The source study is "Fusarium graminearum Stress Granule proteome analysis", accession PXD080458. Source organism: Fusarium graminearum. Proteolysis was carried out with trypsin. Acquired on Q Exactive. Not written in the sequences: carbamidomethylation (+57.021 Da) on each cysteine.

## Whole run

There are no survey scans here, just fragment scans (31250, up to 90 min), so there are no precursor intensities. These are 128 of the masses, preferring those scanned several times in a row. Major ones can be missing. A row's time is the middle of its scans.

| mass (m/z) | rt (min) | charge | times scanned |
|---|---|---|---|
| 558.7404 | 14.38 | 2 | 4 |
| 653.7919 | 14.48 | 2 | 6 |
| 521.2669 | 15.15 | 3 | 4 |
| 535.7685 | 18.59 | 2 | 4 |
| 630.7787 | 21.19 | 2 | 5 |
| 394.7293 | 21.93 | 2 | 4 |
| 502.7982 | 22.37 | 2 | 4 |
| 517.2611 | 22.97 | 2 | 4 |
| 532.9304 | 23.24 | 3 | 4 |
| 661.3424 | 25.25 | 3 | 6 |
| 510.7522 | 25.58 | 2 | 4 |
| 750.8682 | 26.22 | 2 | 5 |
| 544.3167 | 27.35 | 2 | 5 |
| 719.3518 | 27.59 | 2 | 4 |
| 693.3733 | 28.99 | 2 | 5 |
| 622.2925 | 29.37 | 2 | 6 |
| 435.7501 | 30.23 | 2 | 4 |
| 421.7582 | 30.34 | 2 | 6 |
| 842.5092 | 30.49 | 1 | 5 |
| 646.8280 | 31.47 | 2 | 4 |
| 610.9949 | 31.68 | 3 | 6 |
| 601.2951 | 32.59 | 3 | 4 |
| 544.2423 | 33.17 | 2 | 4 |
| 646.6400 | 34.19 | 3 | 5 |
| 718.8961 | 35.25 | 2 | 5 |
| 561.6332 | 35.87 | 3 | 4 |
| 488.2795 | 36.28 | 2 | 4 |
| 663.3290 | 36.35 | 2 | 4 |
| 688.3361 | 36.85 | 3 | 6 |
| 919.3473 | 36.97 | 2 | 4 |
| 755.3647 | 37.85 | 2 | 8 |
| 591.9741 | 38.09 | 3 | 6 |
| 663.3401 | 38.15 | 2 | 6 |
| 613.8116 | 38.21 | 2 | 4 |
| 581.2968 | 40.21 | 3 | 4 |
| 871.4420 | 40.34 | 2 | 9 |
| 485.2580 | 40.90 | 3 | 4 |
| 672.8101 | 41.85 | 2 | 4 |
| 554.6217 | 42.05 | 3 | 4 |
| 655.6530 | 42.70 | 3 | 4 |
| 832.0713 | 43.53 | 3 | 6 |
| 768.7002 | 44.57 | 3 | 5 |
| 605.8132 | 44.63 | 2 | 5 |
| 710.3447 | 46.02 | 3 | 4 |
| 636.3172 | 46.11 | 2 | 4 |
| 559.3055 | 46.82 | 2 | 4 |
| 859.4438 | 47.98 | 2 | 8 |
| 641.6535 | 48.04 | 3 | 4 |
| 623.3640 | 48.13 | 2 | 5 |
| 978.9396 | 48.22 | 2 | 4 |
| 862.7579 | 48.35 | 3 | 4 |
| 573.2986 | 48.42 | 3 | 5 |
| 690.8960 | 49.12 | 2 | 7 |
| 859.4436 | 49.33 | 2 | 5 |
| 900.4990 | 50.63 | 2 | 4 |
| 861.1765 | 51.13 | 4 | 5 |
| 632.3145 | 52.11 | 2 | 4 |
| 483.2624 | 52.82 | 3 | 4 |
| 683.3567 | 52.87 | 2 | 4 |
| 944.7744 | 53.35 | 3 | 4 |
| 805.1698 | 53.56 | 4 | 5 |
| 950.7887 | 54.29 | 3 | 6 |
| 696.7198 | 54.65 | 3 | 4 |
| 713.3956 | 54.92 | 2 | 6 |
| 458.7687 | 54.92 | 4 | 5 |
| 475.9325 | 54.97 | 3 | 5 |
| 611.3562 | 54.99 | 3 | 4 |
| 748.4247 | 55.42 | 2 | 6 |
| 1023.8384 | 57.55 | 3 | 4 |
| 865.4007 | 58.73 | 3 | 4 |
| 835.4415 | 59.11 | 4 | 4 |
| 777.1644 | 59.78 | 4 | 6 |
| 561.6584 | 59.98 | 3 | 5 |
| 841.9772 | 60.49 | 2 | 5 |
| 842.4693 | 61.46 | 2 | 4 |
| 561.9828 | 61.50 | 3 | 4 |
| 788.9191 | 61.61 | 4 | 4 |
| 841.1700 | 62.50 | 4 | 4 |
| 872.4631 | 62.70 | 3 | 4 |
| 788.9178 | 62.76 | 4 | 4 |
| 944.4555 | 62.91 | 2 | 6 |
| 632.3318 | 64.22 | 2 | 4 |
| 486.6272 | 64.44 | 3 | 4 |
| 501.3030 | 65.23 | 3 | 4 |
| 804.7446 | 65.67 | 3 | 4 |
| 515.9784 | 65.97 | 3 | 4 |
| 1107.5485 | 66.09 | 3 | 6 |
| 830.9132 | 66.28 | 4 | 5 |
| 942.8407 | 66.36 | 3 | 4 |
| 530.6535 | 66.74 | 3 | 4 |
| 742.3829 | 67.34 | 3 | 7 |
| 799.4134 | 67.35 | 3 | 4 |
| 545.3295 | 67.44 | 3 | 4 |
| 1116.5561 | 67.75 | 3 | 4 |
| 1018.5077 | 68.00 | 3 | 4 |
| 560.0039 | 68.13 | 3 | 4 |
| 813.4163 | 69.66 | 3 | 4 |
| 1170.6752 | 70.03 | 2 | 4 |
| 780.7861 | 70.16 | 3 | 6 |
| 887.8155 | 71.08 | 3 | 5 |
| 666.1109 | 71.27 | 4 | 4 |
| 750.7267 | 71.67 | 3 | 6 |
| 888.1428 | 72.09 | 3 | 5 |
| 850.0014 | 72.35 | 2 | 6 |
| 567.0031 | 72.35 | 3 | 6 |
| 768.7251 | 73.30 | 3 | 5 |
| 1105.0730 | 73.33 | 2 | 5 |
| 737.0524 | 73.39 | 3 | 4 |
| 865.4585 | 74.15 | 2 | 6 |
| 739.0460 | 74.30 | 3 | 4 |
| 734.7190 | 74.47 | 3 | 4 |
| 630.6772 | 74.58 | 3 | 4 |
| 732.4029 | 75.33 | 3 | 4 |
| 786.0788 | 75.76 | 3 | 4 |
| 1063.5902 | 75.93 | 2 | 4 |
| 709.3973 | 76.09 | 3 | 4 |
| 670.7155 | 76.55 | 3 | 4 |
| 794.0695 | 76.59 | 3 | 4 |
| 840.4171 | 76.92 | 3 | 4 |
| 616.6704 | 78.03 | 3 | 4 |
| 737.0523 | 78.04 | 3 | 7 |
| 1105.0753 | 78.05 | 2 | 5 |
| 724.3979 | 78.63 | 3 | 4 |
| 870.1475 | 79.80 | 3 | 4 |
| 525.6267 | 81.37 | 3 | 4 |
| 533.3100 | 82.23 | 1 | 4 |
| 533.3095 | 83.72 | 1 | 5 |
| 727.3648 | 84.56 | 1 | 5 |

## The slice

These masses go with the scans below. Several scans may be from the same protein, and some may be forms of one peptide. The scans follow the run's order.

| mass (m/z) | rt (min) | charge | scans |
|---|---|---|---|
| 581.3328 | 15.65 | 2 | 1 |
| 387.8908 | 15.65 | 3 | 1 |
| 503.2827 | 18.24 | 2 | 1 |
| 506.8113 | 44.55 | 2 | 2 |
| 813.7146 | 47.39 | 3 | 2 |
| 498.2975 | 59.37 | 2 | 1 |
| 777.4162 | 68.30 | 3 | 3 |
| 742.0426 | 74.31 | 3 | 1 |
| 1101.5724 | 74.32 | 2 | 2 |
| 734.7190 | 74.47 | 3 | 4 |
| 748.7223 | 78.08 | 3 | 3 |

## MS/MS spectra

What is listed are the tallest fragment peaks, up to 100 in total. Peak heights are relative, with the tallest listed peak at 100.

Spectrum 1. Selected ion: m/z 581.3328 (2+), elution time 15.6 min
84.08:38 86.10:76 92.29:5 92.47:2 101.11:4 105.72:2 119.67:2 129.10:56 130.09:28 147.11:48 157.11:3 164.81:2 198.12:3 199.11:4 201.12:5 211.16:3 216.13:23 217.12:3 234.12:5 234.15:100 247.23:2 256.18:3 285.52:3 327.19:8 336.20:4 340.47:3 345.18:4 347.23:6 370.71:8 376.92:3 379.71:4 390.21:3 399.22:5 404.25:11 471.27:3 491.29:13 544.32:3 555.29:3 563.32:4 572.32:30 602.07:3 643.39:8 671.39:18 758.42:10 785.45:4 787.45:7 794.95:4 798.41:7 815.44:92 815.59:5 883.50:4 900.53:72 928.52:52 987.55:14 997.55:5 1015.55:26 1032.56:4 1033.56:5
Interpretation: RVQSTVSGISK 99%
From: 3'(2'),5'-bisphosphate nucleotidase (FUG_LOCUS425975, A0A2H3HLV9, Gibberella zeae)
Peak annotations: 147.11 = y1, 234.15 = y2, 347.23 = y3, 404.25 = y4, 491.29 = y5, 256.18 = b2, 471.27 = b4, 671.39 = b6, 336.20 = b6++, 758.42 = b7, 379.71 = b7++, 815.44 = b8, 928.52 = b9, 1015.55 = b10, 129.10 = y1-H2O, 130.09 = y1-NH3, 216.13 = y2-H2O, 217.12 = y2-NH3, 987.55 = y10-H2O, 555.29 = b5-NH3, 327.19 = b6-H2O++, 370.71 = b7-H2O++, 798.41 = b8-NH3, 399.22 = b8-H2O++, 997.55 = b10-H2O, 643.39 = a6, 787.45 = a8, 900.53 = a9, 201.12 = internal-TV, 345.18 = internal-TVSG, 84.08 = imm K-NH3, 86.10 = imm L/I, 101.11 = imm K

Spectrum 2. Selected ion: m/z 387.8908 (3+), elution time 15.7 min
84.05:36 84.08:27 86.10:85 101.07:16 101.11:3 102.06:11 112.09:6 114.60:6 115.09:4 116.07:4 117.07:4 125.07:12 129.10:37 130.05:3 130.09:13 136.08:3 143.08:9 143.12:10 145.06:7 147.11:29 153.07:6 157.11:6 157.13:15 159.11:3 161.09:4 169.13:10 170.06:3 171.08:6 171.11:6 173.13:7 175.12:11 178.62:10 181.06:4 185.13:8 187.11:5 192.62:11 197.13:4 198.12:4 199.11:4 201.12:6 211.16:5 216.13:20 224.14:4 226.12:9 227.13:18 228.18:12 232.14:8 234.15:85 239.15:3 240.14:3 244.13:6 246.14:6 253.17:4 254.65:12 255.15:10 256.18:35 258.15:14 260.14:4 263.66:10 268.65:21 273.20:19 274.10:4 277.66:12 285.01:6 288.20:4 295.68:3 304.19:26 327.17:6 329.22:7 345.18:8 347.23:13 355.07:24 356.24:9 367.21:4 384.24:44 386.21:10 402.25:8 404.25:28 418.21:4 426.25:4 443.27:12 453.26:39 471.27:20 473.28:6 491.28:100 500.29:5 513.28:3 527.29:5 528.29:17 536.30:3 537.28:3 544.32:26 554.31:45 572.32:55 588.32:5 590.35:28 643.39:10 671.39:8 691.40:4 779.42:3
The same neutral mass as scan 1, at another charge and at about the same time. Shared peaks include scan 1's b2, b4, b6, y1, y2, y3, y4 and y5.
Interpretation: RVQSTVSGISK 99%
From: 3'(2'),5'-bisphosphate nucleotidase (FUG_LOCUS425975, A0A2H3HLV9, Gibberella zeae)
Peak annotations: 147.11 = y1, 234.15 = y2, 347.23 = y3, 404.25 = y4, 491.28 = y5, 246.14 = y5++, 590.35 = y6, 295.68 = y6++, 691.40 = y7, 256.18 = b2, 384.24 = b3, 192.62 = b3++, 471.27 = b4, 572.32 = b5, 671.39 = b6, 129.10 = y1-H2O, 130.09 = y1-NH3, 216.13 = y2-H2O, 329.22 = y3-H2O, 473.28 = y5-H2O, 239.15 = b2-NH3, 367.21 = b3-NH3, 453.26 = b4-H2O, 227.13 = b4-H2O++, 554.31 = b5-H2O, 277.66 = b5-H2O++, 228.18 = a2, 356.24 = a3, 443.27 = a4, 544.32 = a5, 643.39 = a6, 117.07 = internal-SG-CO, 143.12 = internal-GI-CO, 145.06 = internal-SG, 159.11 = internal-VS-CO, 171.11 = internal-GI, 173.13 = internal-TV-CO, 187.11 = internal-VS, 201.12 = internal-TV, 226.12 = internal-VSG-H2O, 240.14 = internal-SGI-H2O, 244.13 = internal-VSG, 258.15 = internal-SGI, 345.18 = internal-TVSG, 84.05 = imm Q-NH3, 84.08 = imm K-NH3, 86.10 = imm L/I, 101.07 = imm Q, 101.11 = imm K, 112.09 = imm R-NH3

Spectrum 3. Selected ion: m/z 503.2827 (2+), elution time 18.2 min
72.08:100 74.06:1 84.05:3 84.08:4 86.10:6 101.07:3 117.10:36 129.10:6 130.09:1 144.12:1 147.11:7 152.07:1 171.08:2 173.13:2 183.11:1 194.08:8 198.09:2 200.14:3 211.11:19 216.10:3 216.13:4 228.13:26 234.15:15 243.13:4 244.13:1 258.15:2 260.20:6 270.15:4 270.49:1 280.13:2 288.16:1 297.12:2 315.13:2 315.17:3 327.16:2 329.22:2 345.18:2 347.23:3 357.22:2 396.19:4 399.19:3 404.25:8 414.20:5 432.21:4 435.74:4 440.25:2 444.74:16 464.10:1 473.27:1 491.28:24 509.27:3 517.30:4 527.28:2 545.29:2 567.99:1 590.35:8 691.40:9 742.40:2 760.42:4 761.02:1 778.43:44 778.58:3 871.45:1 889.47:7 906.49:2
Compared with scan 2, this peptide measures about 156.10 Da lighter. Recurring here: scan 2's y1, y2, y3, y4, y5, y6 and y7. Moved by the same mass: scan 2's b3 to 228.13 (b2 here), b4 to 315.17 (b3 here).
Interpretation: VQSTVSGISK 99%
From: 3'(2'),5'-bisphosphate nucleotidase (FUG_LOCUS425975, A0A2H3HLV9, Gibberella zeae)
Peak annotations: 147.11 = y1, 234.15 = y2, 347.23 = y3, 404.25 = y4, 491.28 = y5, 590.35 = y6, 691.40 = y7, 778.43 = y8, 906.49 = y9, 228.13 = b2, 315.17 = b3, 129.10 = y1-H2O, 130.09 = y1-NH3, 216.13 = y2-H2O, 329.22 = y3-H2O, 473.27 = y5-H2O, 760.42 = y8-H2O, 889.47 = y9-NH3, 444.74 = y9-H2O++, 211.11 = b2-NH3, 399.19 = b4-NH3, 200.14 = a2, 198.09 = internal-QS-H2O, 216.10 = internal-QS, 258.15 = internal-SGI, 270.15 = internal-STV-H2O, 288.16 = internal-STV, 345.18 = internal-TVSG, 72.08 = imm V, 74.06 = imm T, 84.05 = imm Q-NH3, 84.08 = imm K-NH3, 86.10 = imm L/I, 101.07 = imm Q

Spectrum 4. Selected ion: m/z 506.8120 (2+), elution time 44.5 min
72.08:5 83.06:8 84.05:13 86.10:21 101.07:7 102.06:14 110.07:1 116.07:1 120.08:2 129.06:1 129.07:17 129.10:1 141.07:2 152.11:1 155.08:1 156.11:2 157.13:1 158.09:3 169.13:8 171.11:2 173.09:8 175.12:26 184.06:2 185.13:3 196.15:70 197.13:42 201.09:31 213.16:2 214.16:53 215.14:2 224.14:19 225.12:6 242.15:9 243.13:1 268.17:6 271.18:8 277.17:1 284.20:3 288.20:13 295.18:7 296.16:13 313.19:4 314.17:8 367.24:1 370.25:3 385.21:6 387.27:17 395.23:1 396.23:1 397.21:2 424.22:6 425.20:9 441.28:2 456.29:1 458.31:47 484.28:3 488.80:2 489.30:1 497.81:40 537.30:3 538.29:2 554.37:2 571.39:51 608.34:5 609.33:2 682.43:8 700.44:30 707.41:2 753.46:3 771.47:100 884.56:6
Interpretation: QIAELAVLR 99%
From: 3'(2'),5'-bisphosphate nucleotidase (FUG_LOCUS425975, A0A2H3HLV9, Gibberella zeae)
Peak annotations: 175.12 = y1, 288.20 = y2, 387.27 = y3, 458.31 = y4, 571.39 = y5, 700.44 = y6, 771.47 = y7, 884.56 = y8, 242.15 = b2, 313.19 = b3, 158.09 = y1-NH3, 271.18 = y2-NH3, 370.25 = y3-NH3, 441.28 = y4-NH3, 554.37 = y5-NH3, 682.43 = y6-H2O, 753.46 = y7-H2O, 224.14 = b2-H2O, 225.12 = b2-NH3, 295.18 = b3-H2O, 296.16 = b3-NH3, 424.22 = b4-H2O, 425.20 = b4-NH3, 537.30 = b5-H2O, 538.29 = b5-NH3, 608.34 = b6-H2O, 707.41 = b7-H2O, 101.07 = a1, 214.16 = a2, 497.81 = parent-H2O++, 157.13 = internal-IA-CO, 171.11 = internal-AV, 173.09 = internal-AE-CO, 185.13 = internal-IA, 201.09 = internal-AE, 213.16 = internal-VL, 215.14 = internal-EL-CO, 243.13 = internal-EL, 284.20 = internal-LAV, 314.17 = internal-IAE, 385.21 = internal-AELA, 72.08 = imm V, 84.05 = imm E-H2O, 86.10 = imm L/I, 102.06 = imm E

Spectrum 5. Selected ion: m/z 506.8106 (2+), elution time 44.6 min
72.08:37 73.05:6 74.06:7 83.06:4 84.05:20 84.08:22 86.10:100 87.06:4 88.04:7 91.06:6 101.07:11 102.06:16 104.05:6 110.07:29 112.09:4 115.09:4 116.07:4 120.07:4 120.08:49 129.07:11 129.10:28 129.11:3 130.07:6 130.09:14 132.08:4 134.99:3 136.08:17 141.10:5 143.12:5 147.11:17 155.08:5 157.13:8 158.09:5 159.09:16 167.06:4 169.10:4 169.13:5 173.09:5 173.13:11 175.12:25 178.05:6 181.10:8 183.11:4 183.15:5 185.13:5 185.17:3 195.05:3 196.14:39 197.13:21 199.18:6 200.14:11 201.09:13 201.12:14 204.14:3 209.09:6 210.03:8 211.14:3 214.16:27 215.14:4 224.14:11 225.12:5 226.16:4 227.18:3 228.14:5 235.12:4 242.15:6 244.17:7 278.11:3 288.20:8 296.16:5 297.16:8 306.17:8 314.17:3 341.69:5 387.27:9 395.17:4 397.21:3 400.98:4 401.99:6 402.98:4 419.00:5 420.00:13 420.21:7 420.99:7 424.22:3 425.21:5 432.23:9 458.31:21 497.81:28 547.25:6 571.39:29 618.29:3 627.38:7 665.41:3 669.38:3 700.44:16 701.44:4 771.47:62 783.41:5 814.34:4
Same precursor as scan 4 and at about the same time. Recurring here: scan 4's b2, y1, y2, y3, y4, y5, y6 and y7.
Interpretation: QIAELAVLR 99%
From: 3'(2'),5'-bisphosphate nucleotidase (FUG_LOCUS425975, A0A2H3HLV9, Gibberella zeae)
Peak annotations: 175.12 = y1, 288.20 = y2, 387.27 = y3, 458.31 = y4, 571.39 = y5, 700.44 = y6, 771.47 = y7, 242.15 = b2, 158.09 = y1-NH3, 224.14 = b2-H2O, 225.12 = b2-NH3, 296.16 = b3-NH3, 424.22 = b4-H2O, 425.21 = b4-NH3, 101.07 = a1, 214.16 = a2, 497.81 = parent-H2O++, 314.17 = internal-IAE, 72.08 = imm V, 84.05 = imm E-H2O, 86.10 = imm L/I, 102.06 = imm E, 112.09 = imm R-NH3

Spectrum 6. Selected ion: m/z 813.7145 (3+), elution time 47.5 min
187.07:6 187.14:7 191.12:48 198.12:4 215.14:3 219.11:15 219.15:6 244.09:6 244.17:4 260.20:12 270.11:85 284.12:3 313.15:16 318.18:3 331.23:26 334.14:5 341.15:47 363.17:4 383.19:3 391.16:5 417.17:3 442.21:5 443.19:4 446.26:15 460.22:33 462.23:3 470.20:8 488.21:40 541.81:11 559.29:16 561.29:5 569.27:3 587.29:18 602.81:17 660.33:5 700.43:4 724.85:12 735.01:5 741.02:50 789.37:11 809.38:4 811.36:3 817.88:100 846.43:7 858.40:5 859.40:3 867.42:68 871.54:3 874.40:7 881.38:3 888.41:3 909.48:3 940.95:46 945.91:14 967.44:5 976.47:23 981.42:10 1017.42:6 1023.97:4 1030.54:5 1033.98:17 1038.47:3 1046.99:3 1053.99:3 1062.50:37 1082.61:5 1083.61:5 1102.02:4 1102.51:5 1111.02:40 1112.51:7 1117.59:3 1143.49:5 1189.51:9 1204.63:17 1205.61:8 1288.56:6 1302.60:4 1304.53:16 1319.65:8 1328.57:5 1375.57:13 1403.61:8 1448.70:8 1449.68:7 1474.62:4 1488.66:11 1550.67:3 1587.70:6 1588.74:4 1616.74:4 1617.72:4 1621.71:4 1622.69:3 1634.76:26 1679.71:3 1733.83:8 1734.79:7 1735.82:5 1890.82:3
Interpretation: AFPGDAFVGEEDSSALREDDALK 99%
From: 3'(2'),5'-bisphosphate nucleotidase (FUG_LOCUS425975, A0A2H3HLV9, Gibberella zeae)
Peak annotations: 260.20 = y2, 331.23 = y3, 446.26 = y4, 561.29 = y5, 846.43 = y7, 1117.59 = y10, 1204.63 = y11, 602.81 = y11++, 1319.65 = y12, 660.33 = y12++, 1448.70 = y13, 724.85 = y13++, 789.37 = y14++, 1634.76 = y15, 817.88 = y15++, 1733.83 = y16, 867.42 = y16++, 940.95 = y17++, 976.47 = y18++, 1033.98 = y19++, 1062.50 = y20++, 1111.02 = y21++, 741.02 = y21+++, 219.11 = b2, 488.21 = b5, 1616.74 = y15-H2O, 1617.72 = y15-NH3, 858.40 = y16-H2O++, 1053.99 = y20-NH3++, 1102.02 = y21-H2O++, 1102.51 = y21-NH3++, 470.20 = b5-H2O, 191.12 = a2, 460.22 = a5, 187.07 = internal-DA, 244.09 = internal-GDA, 270.11 = internal-PGD, 318.18 = internal-AFV, 334.14 = internal-DAF, 341.15 = internal-PGDA, 391.16 = internal-GDAF, 587.29 = internal-PGDAFV

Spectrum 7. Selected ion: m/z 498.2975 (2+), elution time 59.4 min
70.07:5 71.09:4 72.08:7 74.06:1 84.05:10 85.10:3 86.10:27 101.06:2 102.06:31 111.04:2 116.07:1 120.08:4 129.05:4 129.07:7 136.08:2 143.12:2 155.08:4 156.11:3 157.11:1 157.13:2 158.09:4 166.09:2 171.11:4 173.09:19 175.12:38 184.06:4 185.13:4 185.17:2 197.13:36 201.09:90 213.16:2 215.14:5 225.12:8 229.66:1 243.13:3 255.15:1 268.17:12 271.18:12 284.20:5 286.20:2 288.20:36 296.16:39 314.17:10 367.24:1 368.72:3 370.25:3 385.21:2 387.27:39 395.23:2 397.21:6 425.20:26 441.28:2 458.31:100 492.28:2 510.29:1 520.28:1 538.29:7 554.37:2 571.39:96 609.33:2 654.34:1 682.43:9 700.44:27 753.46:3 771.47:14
Relative to scan 5, the neutral mass is about 17.03 Da lighter. The peaks in common include that scan's y1, y2, y3, y4, y5, y6 and y7. Shifted by that mass: that scan's b2 to 225.12.
Interpretation: [Gln->pyro-Glu]-QIAELAVLR 99%
From: 3'(2'),5'-bisphosphate nucleotidase (FUG_LOCUS425975, A0A2H3HLV9, Gibberella zeae)
Peak annotations: 175.12 = y1, 288.20 = y2, 387.27 = y3, 458.31 = y4, 229.66 = y4++, 571.39 = y5, 286.20 = y5++, 700.44 = y6, 771.47 = y7, 225.12 = b2, 296.16 = b3, 425.20 = b4, 538.29 = b5, 609.33 = b6, 157.11 = y1-H2O, 158.09 = y1-NH3, 271.18 = y2-NH3, 370.25 = y3-NH3, 441.28 = y4-NH3, 554.37 = y5-NH3, 682.43 = y6-H2O, 753.46 = y7-H2O, 520.28 = b5-H2O, 84.05 = a1, 197.13 = a2, 268.17 = a3, 397.21 = a4, 510.29 = a5, 143.12 = internal-AV-CO, 157.13 = internal-IA-CO, 171.11 = internal-AV, 173.09 = internal-AE-CO, 185.13 = internal-IA, 185.17 = internal-VL-CO, 201.09 = internal-AE, 213.16 = internal-VL, 215.14 = internal-EL-CO, 243.13 = internal-EL, 284.20 = internal-LAV, 314.17 = internal-IAE, 385.21 = internal-AELA, 72.08 = imm V, 86.10 = imm L/I, 102.06 = imm E

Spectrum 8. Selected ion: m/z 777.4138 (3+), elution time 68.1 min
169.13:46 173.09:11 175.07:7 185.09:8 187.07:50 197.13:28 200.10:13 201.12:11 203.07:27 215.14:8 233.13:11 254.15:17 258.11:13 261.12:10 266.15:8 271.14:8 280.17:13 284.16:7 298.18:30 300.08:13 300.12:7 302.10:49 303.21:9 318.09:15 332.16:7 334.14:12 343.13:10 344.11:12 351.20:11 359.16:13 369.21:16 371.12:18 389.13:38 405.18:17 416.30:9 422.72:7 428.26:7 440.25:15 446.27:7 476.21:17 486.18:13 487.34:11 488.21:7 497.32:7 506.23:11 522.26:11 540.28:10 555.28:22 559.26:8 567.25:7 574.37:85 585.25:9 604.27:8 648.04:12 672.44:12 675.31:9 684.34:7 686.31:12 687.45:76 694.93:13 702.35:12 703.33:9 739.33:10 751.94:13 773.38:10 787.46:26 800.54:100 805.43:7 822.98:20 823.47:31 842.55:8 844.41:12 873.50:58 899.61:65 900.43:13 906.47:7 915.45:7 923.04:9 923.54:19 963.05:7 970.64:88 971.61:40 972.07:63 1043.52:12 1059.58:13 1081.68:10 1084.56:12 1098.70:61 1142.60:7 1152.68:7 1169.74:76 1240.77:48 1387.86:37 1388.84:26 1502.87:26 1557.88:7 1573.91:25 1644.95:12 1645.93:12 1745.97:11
Interpretation: ADDSPVTAADFAAQAVLISALRK 99%
From: 3'(2'),5'-bisphosphate nucleotidase (FUG_LOCUS425975, A0A2H3HLV9, Gibberella zeae)
Peak annotations: 303.21 = y2, 416.30 = y3, 487.34 = y4, 574.37 = y5, 687.45 = y6, 800.54 = y7, 899.61 = y8, 970.64 = y9, 1098.70 = y10, 1169.74 = y11, 1240.77 = y12, 1387.86 = y13, 1502.87 = y14, 751.94 = y14++, 1573.91 = y15, 787.46 = y15++, 1644.95 = y16, 822.98 = y16++, 1745.97 = y17, 873.50 = y17++, 923.04 = y18++, 187.07 = b2, 302.10 = b3, 389.13 = b4, 486.18 = b5, 585.25 = b6, 686.31 = b7, 1081.68 = y10-NH3, 963.05 = y19-NH3++, 371.12 = b4-H2O, 567.25 = b6-H2O, 739.33 = b8-H2O, 169.13 = internal-PV-CO, 173.09 = internal-TA, 175.07 = internal-DS-CO, 185.09 = internal-SP, 197.13 = internal-PV, 200.10 = internal-AQ, 201.12 = internal-VT, 203.07 = internal-DS, 258.11 = internal-AAD, 266.15 = internal-SPV-H2O, 271.14 = internal-AAQ, 280.17 = internal-PVT-H2O, 284.16 = internal-SPV, 298.18 = internal-PVT, 300.08 = internal-DDS-H2O, 300.12 = internal-DSP, 318.09 = internal-DDS, 334.14 = internal-ADF, 359.16 = internal-TAAD, 369.21 = internal-PVTA, 405.18 = internal-AADF, 428.26 = internal-SALR, 440.25 = internal-PVTAA, 555.28 = internal-PVTAAD, 923.54 = y18++ isotope

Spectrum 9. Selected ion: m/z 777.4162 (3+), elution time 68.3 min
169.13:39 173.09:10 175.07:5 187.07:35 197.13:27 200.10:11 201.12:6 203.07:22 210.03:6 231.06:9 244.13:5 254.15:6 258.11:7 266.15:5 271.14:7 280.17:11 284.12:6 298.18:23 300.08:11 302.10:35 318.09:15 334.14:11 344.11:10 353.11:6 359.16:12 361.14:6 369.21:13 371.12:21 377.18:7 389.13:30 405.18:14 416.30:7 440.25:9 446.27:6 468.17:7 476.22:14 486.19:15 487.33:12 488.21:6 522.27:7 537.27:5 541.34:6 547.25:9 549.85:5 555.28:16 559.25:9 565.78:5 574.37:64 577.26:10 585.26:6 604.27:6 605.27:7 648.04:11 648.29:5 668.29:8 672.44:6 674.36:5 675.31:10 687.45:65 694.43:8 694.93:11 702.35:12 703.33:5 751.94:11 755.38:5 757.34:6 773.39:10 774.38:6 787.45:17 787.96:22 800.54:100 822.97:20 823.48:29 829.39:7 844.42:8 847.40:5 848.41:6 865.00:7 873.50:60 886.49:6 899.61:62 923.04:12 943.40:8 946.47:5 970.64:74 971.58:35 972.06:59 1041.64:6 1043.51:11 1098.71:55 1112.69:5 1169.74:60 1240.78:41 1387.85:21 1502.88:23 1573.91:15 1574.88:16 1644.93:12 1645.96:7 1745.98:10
Same precursor as scan 8 and at about the same time. Recurring here: that scan's y14++, y15, y15++, y16, y16++, y17, y17++ and y18++.
Interpretation: ADDSPVTAADFAAQAVLISALRK 99%
From: 3'(2'),5'-bisphosphate nucleotidase (FUG_LOCUS425975, A0A2H3HLV9, Gibberella zeae)
Peak annotations: 416.30 = y3, 487.33 = y4, 574.37 = y5, 687.45 = y6, 800.54 = y7, 899.61 = y8, 970.64 = y9, 1098.71 = y10, 549.85 = y10++, 1169.74 = y11, 1240.78 = y12, 1387.85 = y13, 694.43 = y13++, 1502.88 = y14, 751.94 = y14++, 1573.91 = y15, 787.45 = y15++, 1644.93 = y16, 822.97 = y16++, 1745.98 = y17, 873.50 = y17++, 923.04 = y18++, 971.58 = y19++, 187.07 = b2, 302.10 = b3, 389.13 = b4, 486.19 = b5, 585.26 = b6, 757.34 = b8, 943.40 = b10, 541.34 = y10-NH3++, 865.00 = y17-NH3++, 371.12 = b4-H2O, 468.17 = b5-H2O, 668.29 = b7-H2O, 361.14 = a4, 169.13 = internal-PV-CO, 173.09 = internal-TA, 175.07 = internal-DS-CO, 197.13 = internal-PV, 200.10 = internal-AQ, 201.12 = internal-VT, 203.07 = internal-DS, 231.06 = internal-DD, 244.13 = internal-TAA, 258.11 = internal-AAD, 271.14 = internal-AAQ, 280.17 = internal-PVT-H2O, 298.18 = internal-PVT, 300.08 = internal-DDS-H2O, 318.09 = internal-DDS, 334.14 = internal-ADF, 359.16 = internal-TAAD, 369.21 = internal-PVTA, 405.18 = internal-AADF, 440.25 = internal-PVTAA, 555.28 = internal-PVTAAD, 694.93 = y13++ isotope, 787.96 = y15++ isotope, 823.48 = y16++ isotope

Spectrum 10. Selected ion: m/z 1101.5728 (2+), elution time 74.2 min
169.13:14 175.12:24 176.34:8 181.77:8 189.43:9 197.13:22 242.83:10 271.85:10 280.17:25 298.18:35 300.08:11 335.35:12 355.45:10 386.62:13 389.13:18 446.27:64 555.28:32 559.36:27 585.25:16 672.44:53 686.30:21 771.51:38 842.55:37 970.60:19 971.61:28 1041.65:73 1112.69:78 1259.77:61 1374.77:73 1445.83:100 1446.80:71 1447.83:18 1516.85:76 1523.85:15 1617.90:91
Compared with scan 8, this peptide measures about 128.09 Da lighter. The peaks in common include that scan's b4, b6 and b7. Shifted by that mass: that scan's y2 to 175.12 (y1 here), y5 to 446.27 (y4 here), y6 to 559.36 (y5 here), y7 to 672.44 (y6 here), y8 to 771.51 (y7 here).
Interpretation: ADDSPVTAADFAAQAVLISALR 99%
From: 3'(2'),5'-bisphosphate nucleotidase (FUG_LOCUS425975, A0A2H3HLV9, Gibberella zeae)
Peak annotations: 175.12 = y1, 446.27 = y4, 559.36 = y5, 672.44 = y6, 771.51 = y7, 842.55 = y8, 970.60 = y9, 1041.65 = y10, 1112.69 = y11, 1374.77 = y13, 1445.83 = y14, 1516.85 = y15, 1617.90 = y16, 389.13 = b4, 585.25 = b6, 686.30 = b7, 169.13 = internal-PV-CO, 197.13 = internal-PV, 280.17 = internal-PVT-H2O, 298.18 = internal-PVT, 555.28 = internal-PVTAAD

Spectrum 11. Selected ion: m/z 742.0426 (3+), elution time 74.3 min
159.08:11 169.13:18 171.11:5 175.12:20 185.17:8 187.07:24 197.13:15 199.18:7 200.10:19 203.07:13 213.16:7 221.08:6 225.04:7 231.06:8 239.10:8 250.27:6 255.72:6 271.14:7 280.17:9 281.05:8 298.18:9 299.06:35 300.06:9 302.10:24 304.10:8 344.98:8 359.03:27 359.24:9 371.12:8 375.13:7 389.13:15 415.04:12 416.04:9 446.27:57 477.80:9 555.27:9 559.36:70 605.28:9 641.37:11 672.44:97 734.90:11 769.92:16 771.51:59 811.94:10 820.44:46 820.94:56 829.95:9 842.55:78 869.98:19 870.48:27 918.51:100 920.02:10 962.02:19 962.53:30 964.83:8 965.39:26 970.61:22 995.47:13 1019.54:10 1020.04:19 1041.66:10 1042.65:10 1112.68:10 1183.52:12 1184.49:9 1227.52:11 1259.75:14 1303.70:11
Relative to scan 10, this peptide measures about 21.97 Da heavier. Recurring here: scan 10's y1, y4, y5, y6, y7, y8, y9 and y11.
Interpretation: ADDSPVTAADFAAQAVLISALR, carrying a sodium ion in place of a proton (+21.982 Da) at an undetermined site 90%
From: 3'(2'),5'-bisphosphate nucleotidase (FUG_LOCUS425975, A0A2H3HLV9, Gibberella zeae)
Peak annotations: 175.12 = y1, 359.24 = y3, 446.27 = y4, 559.36 = y5, 672.44 = y6, 771.51 = y7, 842.55 = y8, 970.61 = y9, 1112.68 = y11, 1259.75 = y12, 769.92 = y15++, 820.44 = y16++, 869.98 = y17++, 918.51 = y18++, 962.02 = y19++, 1019.54 = y20++, 187.07 = b2, 302.10 = b3, 389.13 = b4, 965.39 = b10, 371.12 = b4-H2O, 159.08 = a2, 169.13 = internal-PV-CO, 171.11 = internal-AV, 185.17 = internal-VL-CO, 197.13 = internal-PV, 200.10 = internal-AQ, 203.07 = internal-DS, 213.16 = internal-VL, 231.06 = internal-DD, 271.14 = internal-AAQ, 298.18 = internal-PVT, 820.94 = y16++ isotope, 870.48 = y17++ isotope, 962.53 = y19++ isotope, 1020.04 = y20++ isotope

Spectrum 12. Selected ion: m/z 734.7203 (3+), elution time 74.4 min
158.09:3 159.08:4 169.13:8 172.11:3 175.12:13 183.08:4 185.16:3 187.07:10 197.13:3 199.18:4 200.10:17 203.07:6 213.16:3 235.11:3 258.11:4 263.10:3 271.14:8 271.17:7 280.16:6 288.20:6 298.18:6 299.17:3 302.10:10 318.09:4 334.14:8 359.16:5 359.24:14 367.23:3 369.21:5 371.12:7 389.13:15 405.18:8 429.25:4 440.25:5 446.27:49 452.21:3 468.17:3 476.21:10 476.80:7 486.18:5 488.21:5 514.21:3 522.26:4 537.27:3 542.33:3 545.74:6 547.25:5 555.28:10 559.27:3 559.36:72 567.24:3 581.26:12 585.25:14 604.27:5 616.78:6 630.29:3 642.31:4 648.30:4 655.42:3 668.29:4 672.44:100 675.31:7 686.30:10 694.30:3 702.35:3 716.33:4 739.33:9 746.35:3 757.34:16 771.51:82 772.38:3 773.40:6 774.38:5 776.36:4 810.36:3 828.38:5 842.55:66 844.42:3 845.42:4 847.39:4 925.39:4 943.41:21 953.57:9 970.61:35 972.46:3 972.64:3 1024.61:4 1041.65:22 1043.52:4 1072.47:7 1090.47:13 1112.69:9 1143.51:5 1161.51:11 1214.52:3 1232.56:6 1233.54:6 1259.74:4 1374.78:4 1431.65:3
The same neutral mass as scan 10, at another charge and at about the same time. The peaks in common include scan 10's y5, y6, y7, y8, y9, y10, y11 and y13.
Interpretation: ADDSPVTAADFAAQAVLISALR 99%
From: 3'(2'),5'-bisphosphate nucleotidase (FUG_LOCUS425975, A0A2H3HLV9, Gibberella zeae)
Peak annotations: 175.12 = y1, 288.20 = y2, 359.24 = y3, 446.27 = y4, 559.36 = y5, 672.44 = y6, 771.51 = y7, 842.55 = y8, 970.61 = y9, 1041.65 = y10, 1112.69 = y11, 1259.74 = y12, 1374.78 = y13, 187.07 = b2, 302.10 = b3, 389.13 = b4, 486.18 = b5, 585.25 = b6, 686.30 = b7, 757.34 = b8, 828.38 = b9, 943.41 = b10, 1090.47 = b11, 1161.51 = b12, 1431.65 = b15, 158.09 = y1-NH3, 271.17 = y2-NH3, 429.25 = y4-NH3, 542.33 = y5-NH3, 655.42 = y6-NH3, 953.57 = y9-NH3, 476.80 = y9-H2O++, 1024.61 = y10-NH3, 371.12 = b4-H2O, 468.17 = b5-H2O, 567.24 = b6-H2O, 668.29 = b7-H2O, 739.33 = b8-H2O, 810.36 = b9-H2O, 925.39 = b10-H2O, 1143.51 = b12-H2O, 159.08 = a2, 169.13 = internal-PV-CO, 172.11 = internal-AQ-CO, 185.16 = internal-VL-CO, 197.13 = internal-PV, 200.10 = internal-AQ, 203.07 = internal-DS, 213.16 = internal-VL, 235.11 = internal-DF-CO, 258.11 = internal-AAD, 263.10 = internal-DF, 271.14 = internal-AAQ, 280.16 = internal-PVT-H2O, 298.18 = internal-PVT, 299.17 = internal-QAV, 318.09 = internal-DDS, 334.14 = internal-ADF, 359.16 = internal-TAAD, 369.21 = internal-PVTA, 405.18 = internal-AADF, 440.25 = internal-PVTAA, 555.28 = internal-PVTAAD

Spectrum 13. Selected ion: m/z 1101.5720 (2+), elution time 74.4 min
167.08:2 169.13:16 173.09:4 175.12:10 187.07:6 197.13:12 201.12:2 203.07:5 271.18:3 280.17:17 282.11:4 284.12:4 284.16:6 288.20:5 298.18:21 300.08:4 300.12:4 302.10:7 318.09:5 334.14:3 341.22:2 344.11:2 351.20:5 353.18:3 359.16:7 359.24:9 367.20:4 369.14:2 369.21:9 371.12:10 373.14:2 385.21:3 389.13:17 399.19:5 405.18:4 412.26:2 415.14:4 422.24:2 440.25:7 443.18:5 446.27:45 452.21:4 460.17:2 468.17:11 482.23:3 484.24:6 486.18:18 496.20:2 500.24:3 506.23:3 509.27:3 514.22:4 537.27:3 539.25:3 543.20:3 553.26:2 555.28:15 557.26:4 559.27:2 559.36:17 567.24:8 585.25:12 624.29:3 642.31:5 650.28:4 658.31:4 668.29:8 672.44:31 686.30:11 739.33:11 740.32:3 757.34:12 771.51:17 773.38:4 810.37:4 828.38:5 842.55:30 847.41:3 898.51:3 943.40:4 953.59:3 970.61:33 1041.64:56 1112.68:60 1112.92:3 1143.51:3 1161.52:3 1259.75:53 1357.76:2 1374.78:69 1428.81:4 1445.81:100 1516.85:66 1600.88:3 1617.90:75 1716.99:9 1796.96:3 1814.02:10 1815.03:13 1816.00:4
The same precursor as scan 10 and at about the same time. Shared peaks include that scan's y8, y9, y10, y11, y13, y14, y15 and y16.
Interpretation: ADDSPVTAADFAAQAVLISALR 99%
From: 3'(2'),5'-bisphosphate nucleotidase (FUG_LOCUS425975, A0A2H3HLV9, Gibberella zeae)
Peak annotations: 175.12 = y1, 288.20 = y2, 359.24 = y3, 446.27 = y4, 559.36 = y5, 672.44 = y6, 771.51 = y7, 842.55 = y8, 970.61 = y9, 1041.64 = y10, 1112.68 = y11, 1259.75 = y12, 1374.78 = y13, 1445.81 = y14, 1516.85 = y15, 1617.90 = y16, 1814.02 = y18, 187.07 = b2, 302.10 = b3, 389.13 = b4, 486.18 = b5, 585.25 = b6, 686.30 = b7, 757.34 = b8, 828.38 = b9, 943.40 = b10, 1161.52 = b12, 271.18 = y2-NH3, 1357.76 = y13-NH3, 1600.88 = y16-NH3, 898.51 = y18-H2O++, 371.12 = b4-H2O, 468.17 = b5-H2O, 567.24 = b6-H2O, 668.29 = b7-H2O, 739.33 = b8-H2O, 810.37 = b9-H2O, 557.26 = a6, 658.31 = a7, 169.13 = internal-PV-CO, 173.09 = internal-TA, 197.13 = internal-PV, 201.12 = internal-VT, 203.07 = internal-DS, 280.17 = internal-PVT-H2O, 282.11 = internal-DSP-H2O, 284.16 = internal-SPV, 298.18 = internal-PVT, 300.08 = internal-DDS-H2O, 300.12 = internal-DSP, 318.09 = internal-DDS, 334.14 = internal-ADF, 359.16 = internal-TAAD, 369.21 = internal-PVTA, 385.21 = internal-SPVT, 399.19 = internal-DSPV, 405.18 = internal-AADF, 412.26 = internal-QAVL, 415.14 = internal-DDSP, 440.25 = internal-PVTAA, 555.28 = internal-PVTAAD, 1815.03 = y18 isotope

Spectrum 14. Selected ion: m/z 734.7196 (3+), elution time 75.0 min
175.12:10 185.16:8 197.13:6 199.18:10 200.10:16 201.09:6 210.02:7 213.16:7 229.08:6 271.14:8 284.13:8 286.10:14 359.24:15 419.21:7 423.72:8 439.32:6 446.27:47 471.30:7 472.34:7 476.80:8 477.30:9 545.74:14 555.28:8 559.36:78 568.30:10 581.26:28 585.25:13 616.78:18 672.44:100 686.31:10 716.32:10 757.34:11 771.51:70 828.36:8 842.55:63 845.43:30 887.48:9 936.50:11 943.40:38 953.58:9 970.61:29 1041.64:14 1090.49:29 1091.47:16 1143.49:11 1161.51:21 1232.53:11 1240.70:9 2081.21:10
The same precursor as scan 12. Recurring here: that scan's y3, y4, y5, y6, y7, y8, y9 and y10.
Interpretation: ADDSPVTAADFAAQAVLISALR 99%
From: 3'(2'),5'-bisphosphate nucleotidase (FUG_LOCUS425975, A0A2H3HLV9, Gibberella zeae)
Peak annotations: 175.12 = y1, 359.24 = y3, 446.27 = y4, 559.36 = y5, 672.44 = y6, 771.51 = y7, 842.55 = y8, 970.61 = y9, 1041.64 = y10, 585.25 = b6, 686.31 = b7, 757.34 = b8, 828.36 = b9, 943.40 = b10, 1090.49 = b11, 1161.51 = b12, 1232.53 = b13, 953.58 = y9-NH3, 476.80 = y9-H2O++, 477.30 = y9-NH3++, 1143.49 = b12-H2O, 185.16 = internal-VL-CO, 197.13 = internal-PV, 200.10 = internal-AQ, 213.16 = internal-VL, 271.14 = internal-AAQ, 555.28 = internal-PVTAAD

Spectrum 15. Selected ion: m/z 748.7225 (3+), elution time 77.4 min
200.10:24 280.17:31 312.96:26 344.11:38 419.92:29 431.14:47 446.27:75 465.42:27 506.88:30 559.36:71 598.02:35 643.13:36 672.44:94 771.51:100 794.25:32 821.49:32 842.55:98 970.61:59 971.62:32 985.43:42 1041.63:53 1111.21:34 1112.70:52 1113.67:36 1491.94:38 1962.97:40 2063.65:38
Relative to scan 12, this peptide measures about 42.01 Da heavier. Shared peaks include that scan's y4, y5, y6, y7, y8, y9, y10 and y11. Moved by the same mass: scan 12's b3 to 344.11, b4 to 431.14, b10 to 985.43.
Interpretation: [Acetyl]-ADDSPVTAADFAAQAVLISALR 85%; alternatively another sequence or form 15%
From: 3'(2'),5'-bisphosphate nucleotidase (FUG_LOCUS425975, A0A2H3HLV9, Gibberella zeae)
Peak annotations: 446.27 = y4, 559.36 = y5, 672.44 = y6, 771.51 = y7, 842.55 = y8, 970.61 = y9, 1041.63 = y10, 1112.70 = y11, 344.11 = b3, 431.14 = b4, 985.43 = b10, 200.10 = internal-AQ

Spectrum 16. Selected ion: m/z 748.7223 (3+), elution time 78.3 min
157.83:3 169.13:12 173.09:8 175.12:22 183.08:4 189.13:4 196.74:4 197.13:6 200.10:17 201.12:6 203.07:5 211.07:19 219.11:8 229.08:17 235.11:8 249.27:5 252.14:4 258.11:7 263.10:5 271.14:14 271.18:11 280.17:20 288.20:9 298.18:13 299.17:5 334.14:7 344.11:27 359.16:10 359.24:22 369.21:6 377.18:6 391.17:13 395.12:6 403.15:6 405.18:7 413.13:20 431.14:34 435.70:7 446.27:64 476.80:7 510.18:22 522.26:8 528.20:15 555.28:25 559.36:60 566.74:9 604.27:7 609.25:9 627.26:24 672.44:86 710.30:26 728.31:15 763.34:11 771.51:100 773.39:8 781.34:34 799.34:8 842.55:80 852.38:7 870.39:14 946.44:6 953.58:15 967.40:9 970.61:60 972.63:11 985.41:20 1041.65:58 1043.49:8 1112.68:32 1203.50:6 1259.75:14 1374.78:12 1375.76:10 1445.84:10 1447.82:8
The same precursor as scan 15. Shared peaks include scan 15's y4, y5, y6, y7, y8, y9, y10 and y11.
Interpretation: [Acetyl]-ADDSPVTAADFAAQAVLISALR 80%; alternatively another sequence or form 20%
From: 3'(2'),5'-bisphosphate nucleotidase (FUG_LOCUS425975, A0A2H3HLV9, Gibberella zeae), if the peptide is right
Peak annotations: 175.12 = y1, 288.20 = y2, 359.24 = y3, 446.27 = y4, 559.36 = y5, 672.44 = y6, 771.51 = y7, 842.55 = y8, 970.61 = y9, 1041.65 = y10, 1112.68 = y11, 1259.75 = y12, 1374.78 = y13, 1445.84 = y14, 229.08 = b2, 344.11 = b3, 431.14 = b4, 528.20 = b5, 627.26 = b6, 728.31 = b7, 799.34 = b8, 870.39 = b9, 985.41 = b10, 271.18 = y2-NH3, 953.58 = y9-NH3, 476.80 = y9-H2O++, 211.07 = b2-H2O, 413.13 = b4-H2O, 510.18 = b5-H2O, 609.25 = b6-H2O, 710.30 = b7-H2O, 781.34 = b8-H2O, 852.38 = b9-H2O, 967.40 = b10-H2O, 403.15 = a4, 169.13 = internal-PV-CO, 173.09 = internal-TA, 197.13 = internal-PV, 200.10 = internal-AQ, 201.12 = internal-VT, 203.07 = internal-DS, 219.11 = internal-FA, 235.11 = internal-DF-CO, 258.11 = internal-AAD, 263.10 = internal-DF, 271.14 = internal-AAQ, 280.17 = internal-PVT-H2O, 298.18 = internal-PVT, 334.14 = internal-ADF, 359.16 = internal-TAAD, 369.21 = internal-PVTA, 405.18 = internal-AADF, 555.28 = internal-PVTAAD

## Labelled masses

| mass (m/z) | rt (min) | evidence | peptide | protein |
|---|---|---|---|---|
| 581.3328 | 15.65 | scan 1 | RVQSTVSGISK | 3'(2'),5'-bisphosphate nucleotidase (A0A2H3HLV9) |
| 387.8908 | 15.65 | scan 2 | RVQSTVSGISK | 3'(2'),5'-bisphosphate nucleotidase (A0A2H3HLV9) |
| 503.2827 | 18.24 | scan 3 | VQSTVSGISK | 3'(2'),5'-bisphosphate nucleotidase (A0A2H3HLV9) |
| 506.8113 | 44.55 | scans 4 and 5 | QIAELAVLR | 3'(2'),5'-bisphosphate nucleotidase (A0A2H3HLV9) |
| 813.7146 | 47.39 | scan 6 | AFPGDAFVGEEDSSALREDDALK | 3'(2'),5'-bisphosphate nucleotidase (A0A2H3HLV9) |
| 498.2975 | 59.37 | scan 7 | [Gln->pyro-Glu]-QIAELAVLR | 3'(2'),5'-bisphosphate nucleotidase (A0A2H3HLV9) |
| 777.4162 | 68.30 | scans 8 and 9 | ADDSPVTAADFAAQAVLISALRK | 3'(2'),5'-bisphosphate nucleotidase (A0A2H3HLV9) |
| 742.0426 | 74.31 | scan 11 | ADDSPVTAADFAAQAVLISALR with a sodium ion in place of a proton (+21.982 Da) (unlocalised) | 3'(2'),5'-bisphosphate nucleotidase (A0A2H3HLV9) |
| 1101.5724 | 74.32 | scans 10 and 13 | ADDSPVTAADFAAQAVLISALR | 3'(2'),5'-bisphosphate nucleotidase (A0A2H3HLV9) |
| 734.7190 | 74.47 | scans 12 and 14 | ADDSPVTAADFAAQAVLISALR | 3'(2'),5'-bisphosphate nucleotidase (A0A2H3HLV9) |
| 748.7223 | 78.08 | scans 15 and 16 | [Acetyl]-ADDSPVTAADFAAQAVLISALR | 3'(2'),5'-bisphosphate nucleotidase (A0A2H3HLV9) |

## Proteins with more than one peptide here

- Scans 1, 2, 3, 4, 5, 6, 7, 8, 9, 10, 11, 12, 13, 14 and 15: 6 peptides of 3'(2'),5'-bisphosphate nucleotidase (FUG_LOCUS425975, A0A2H3HLV9, Gibberella zeae). These scans cover residues 9-17 and 24-80 of its 352 residues. Scan 16 may belong here too.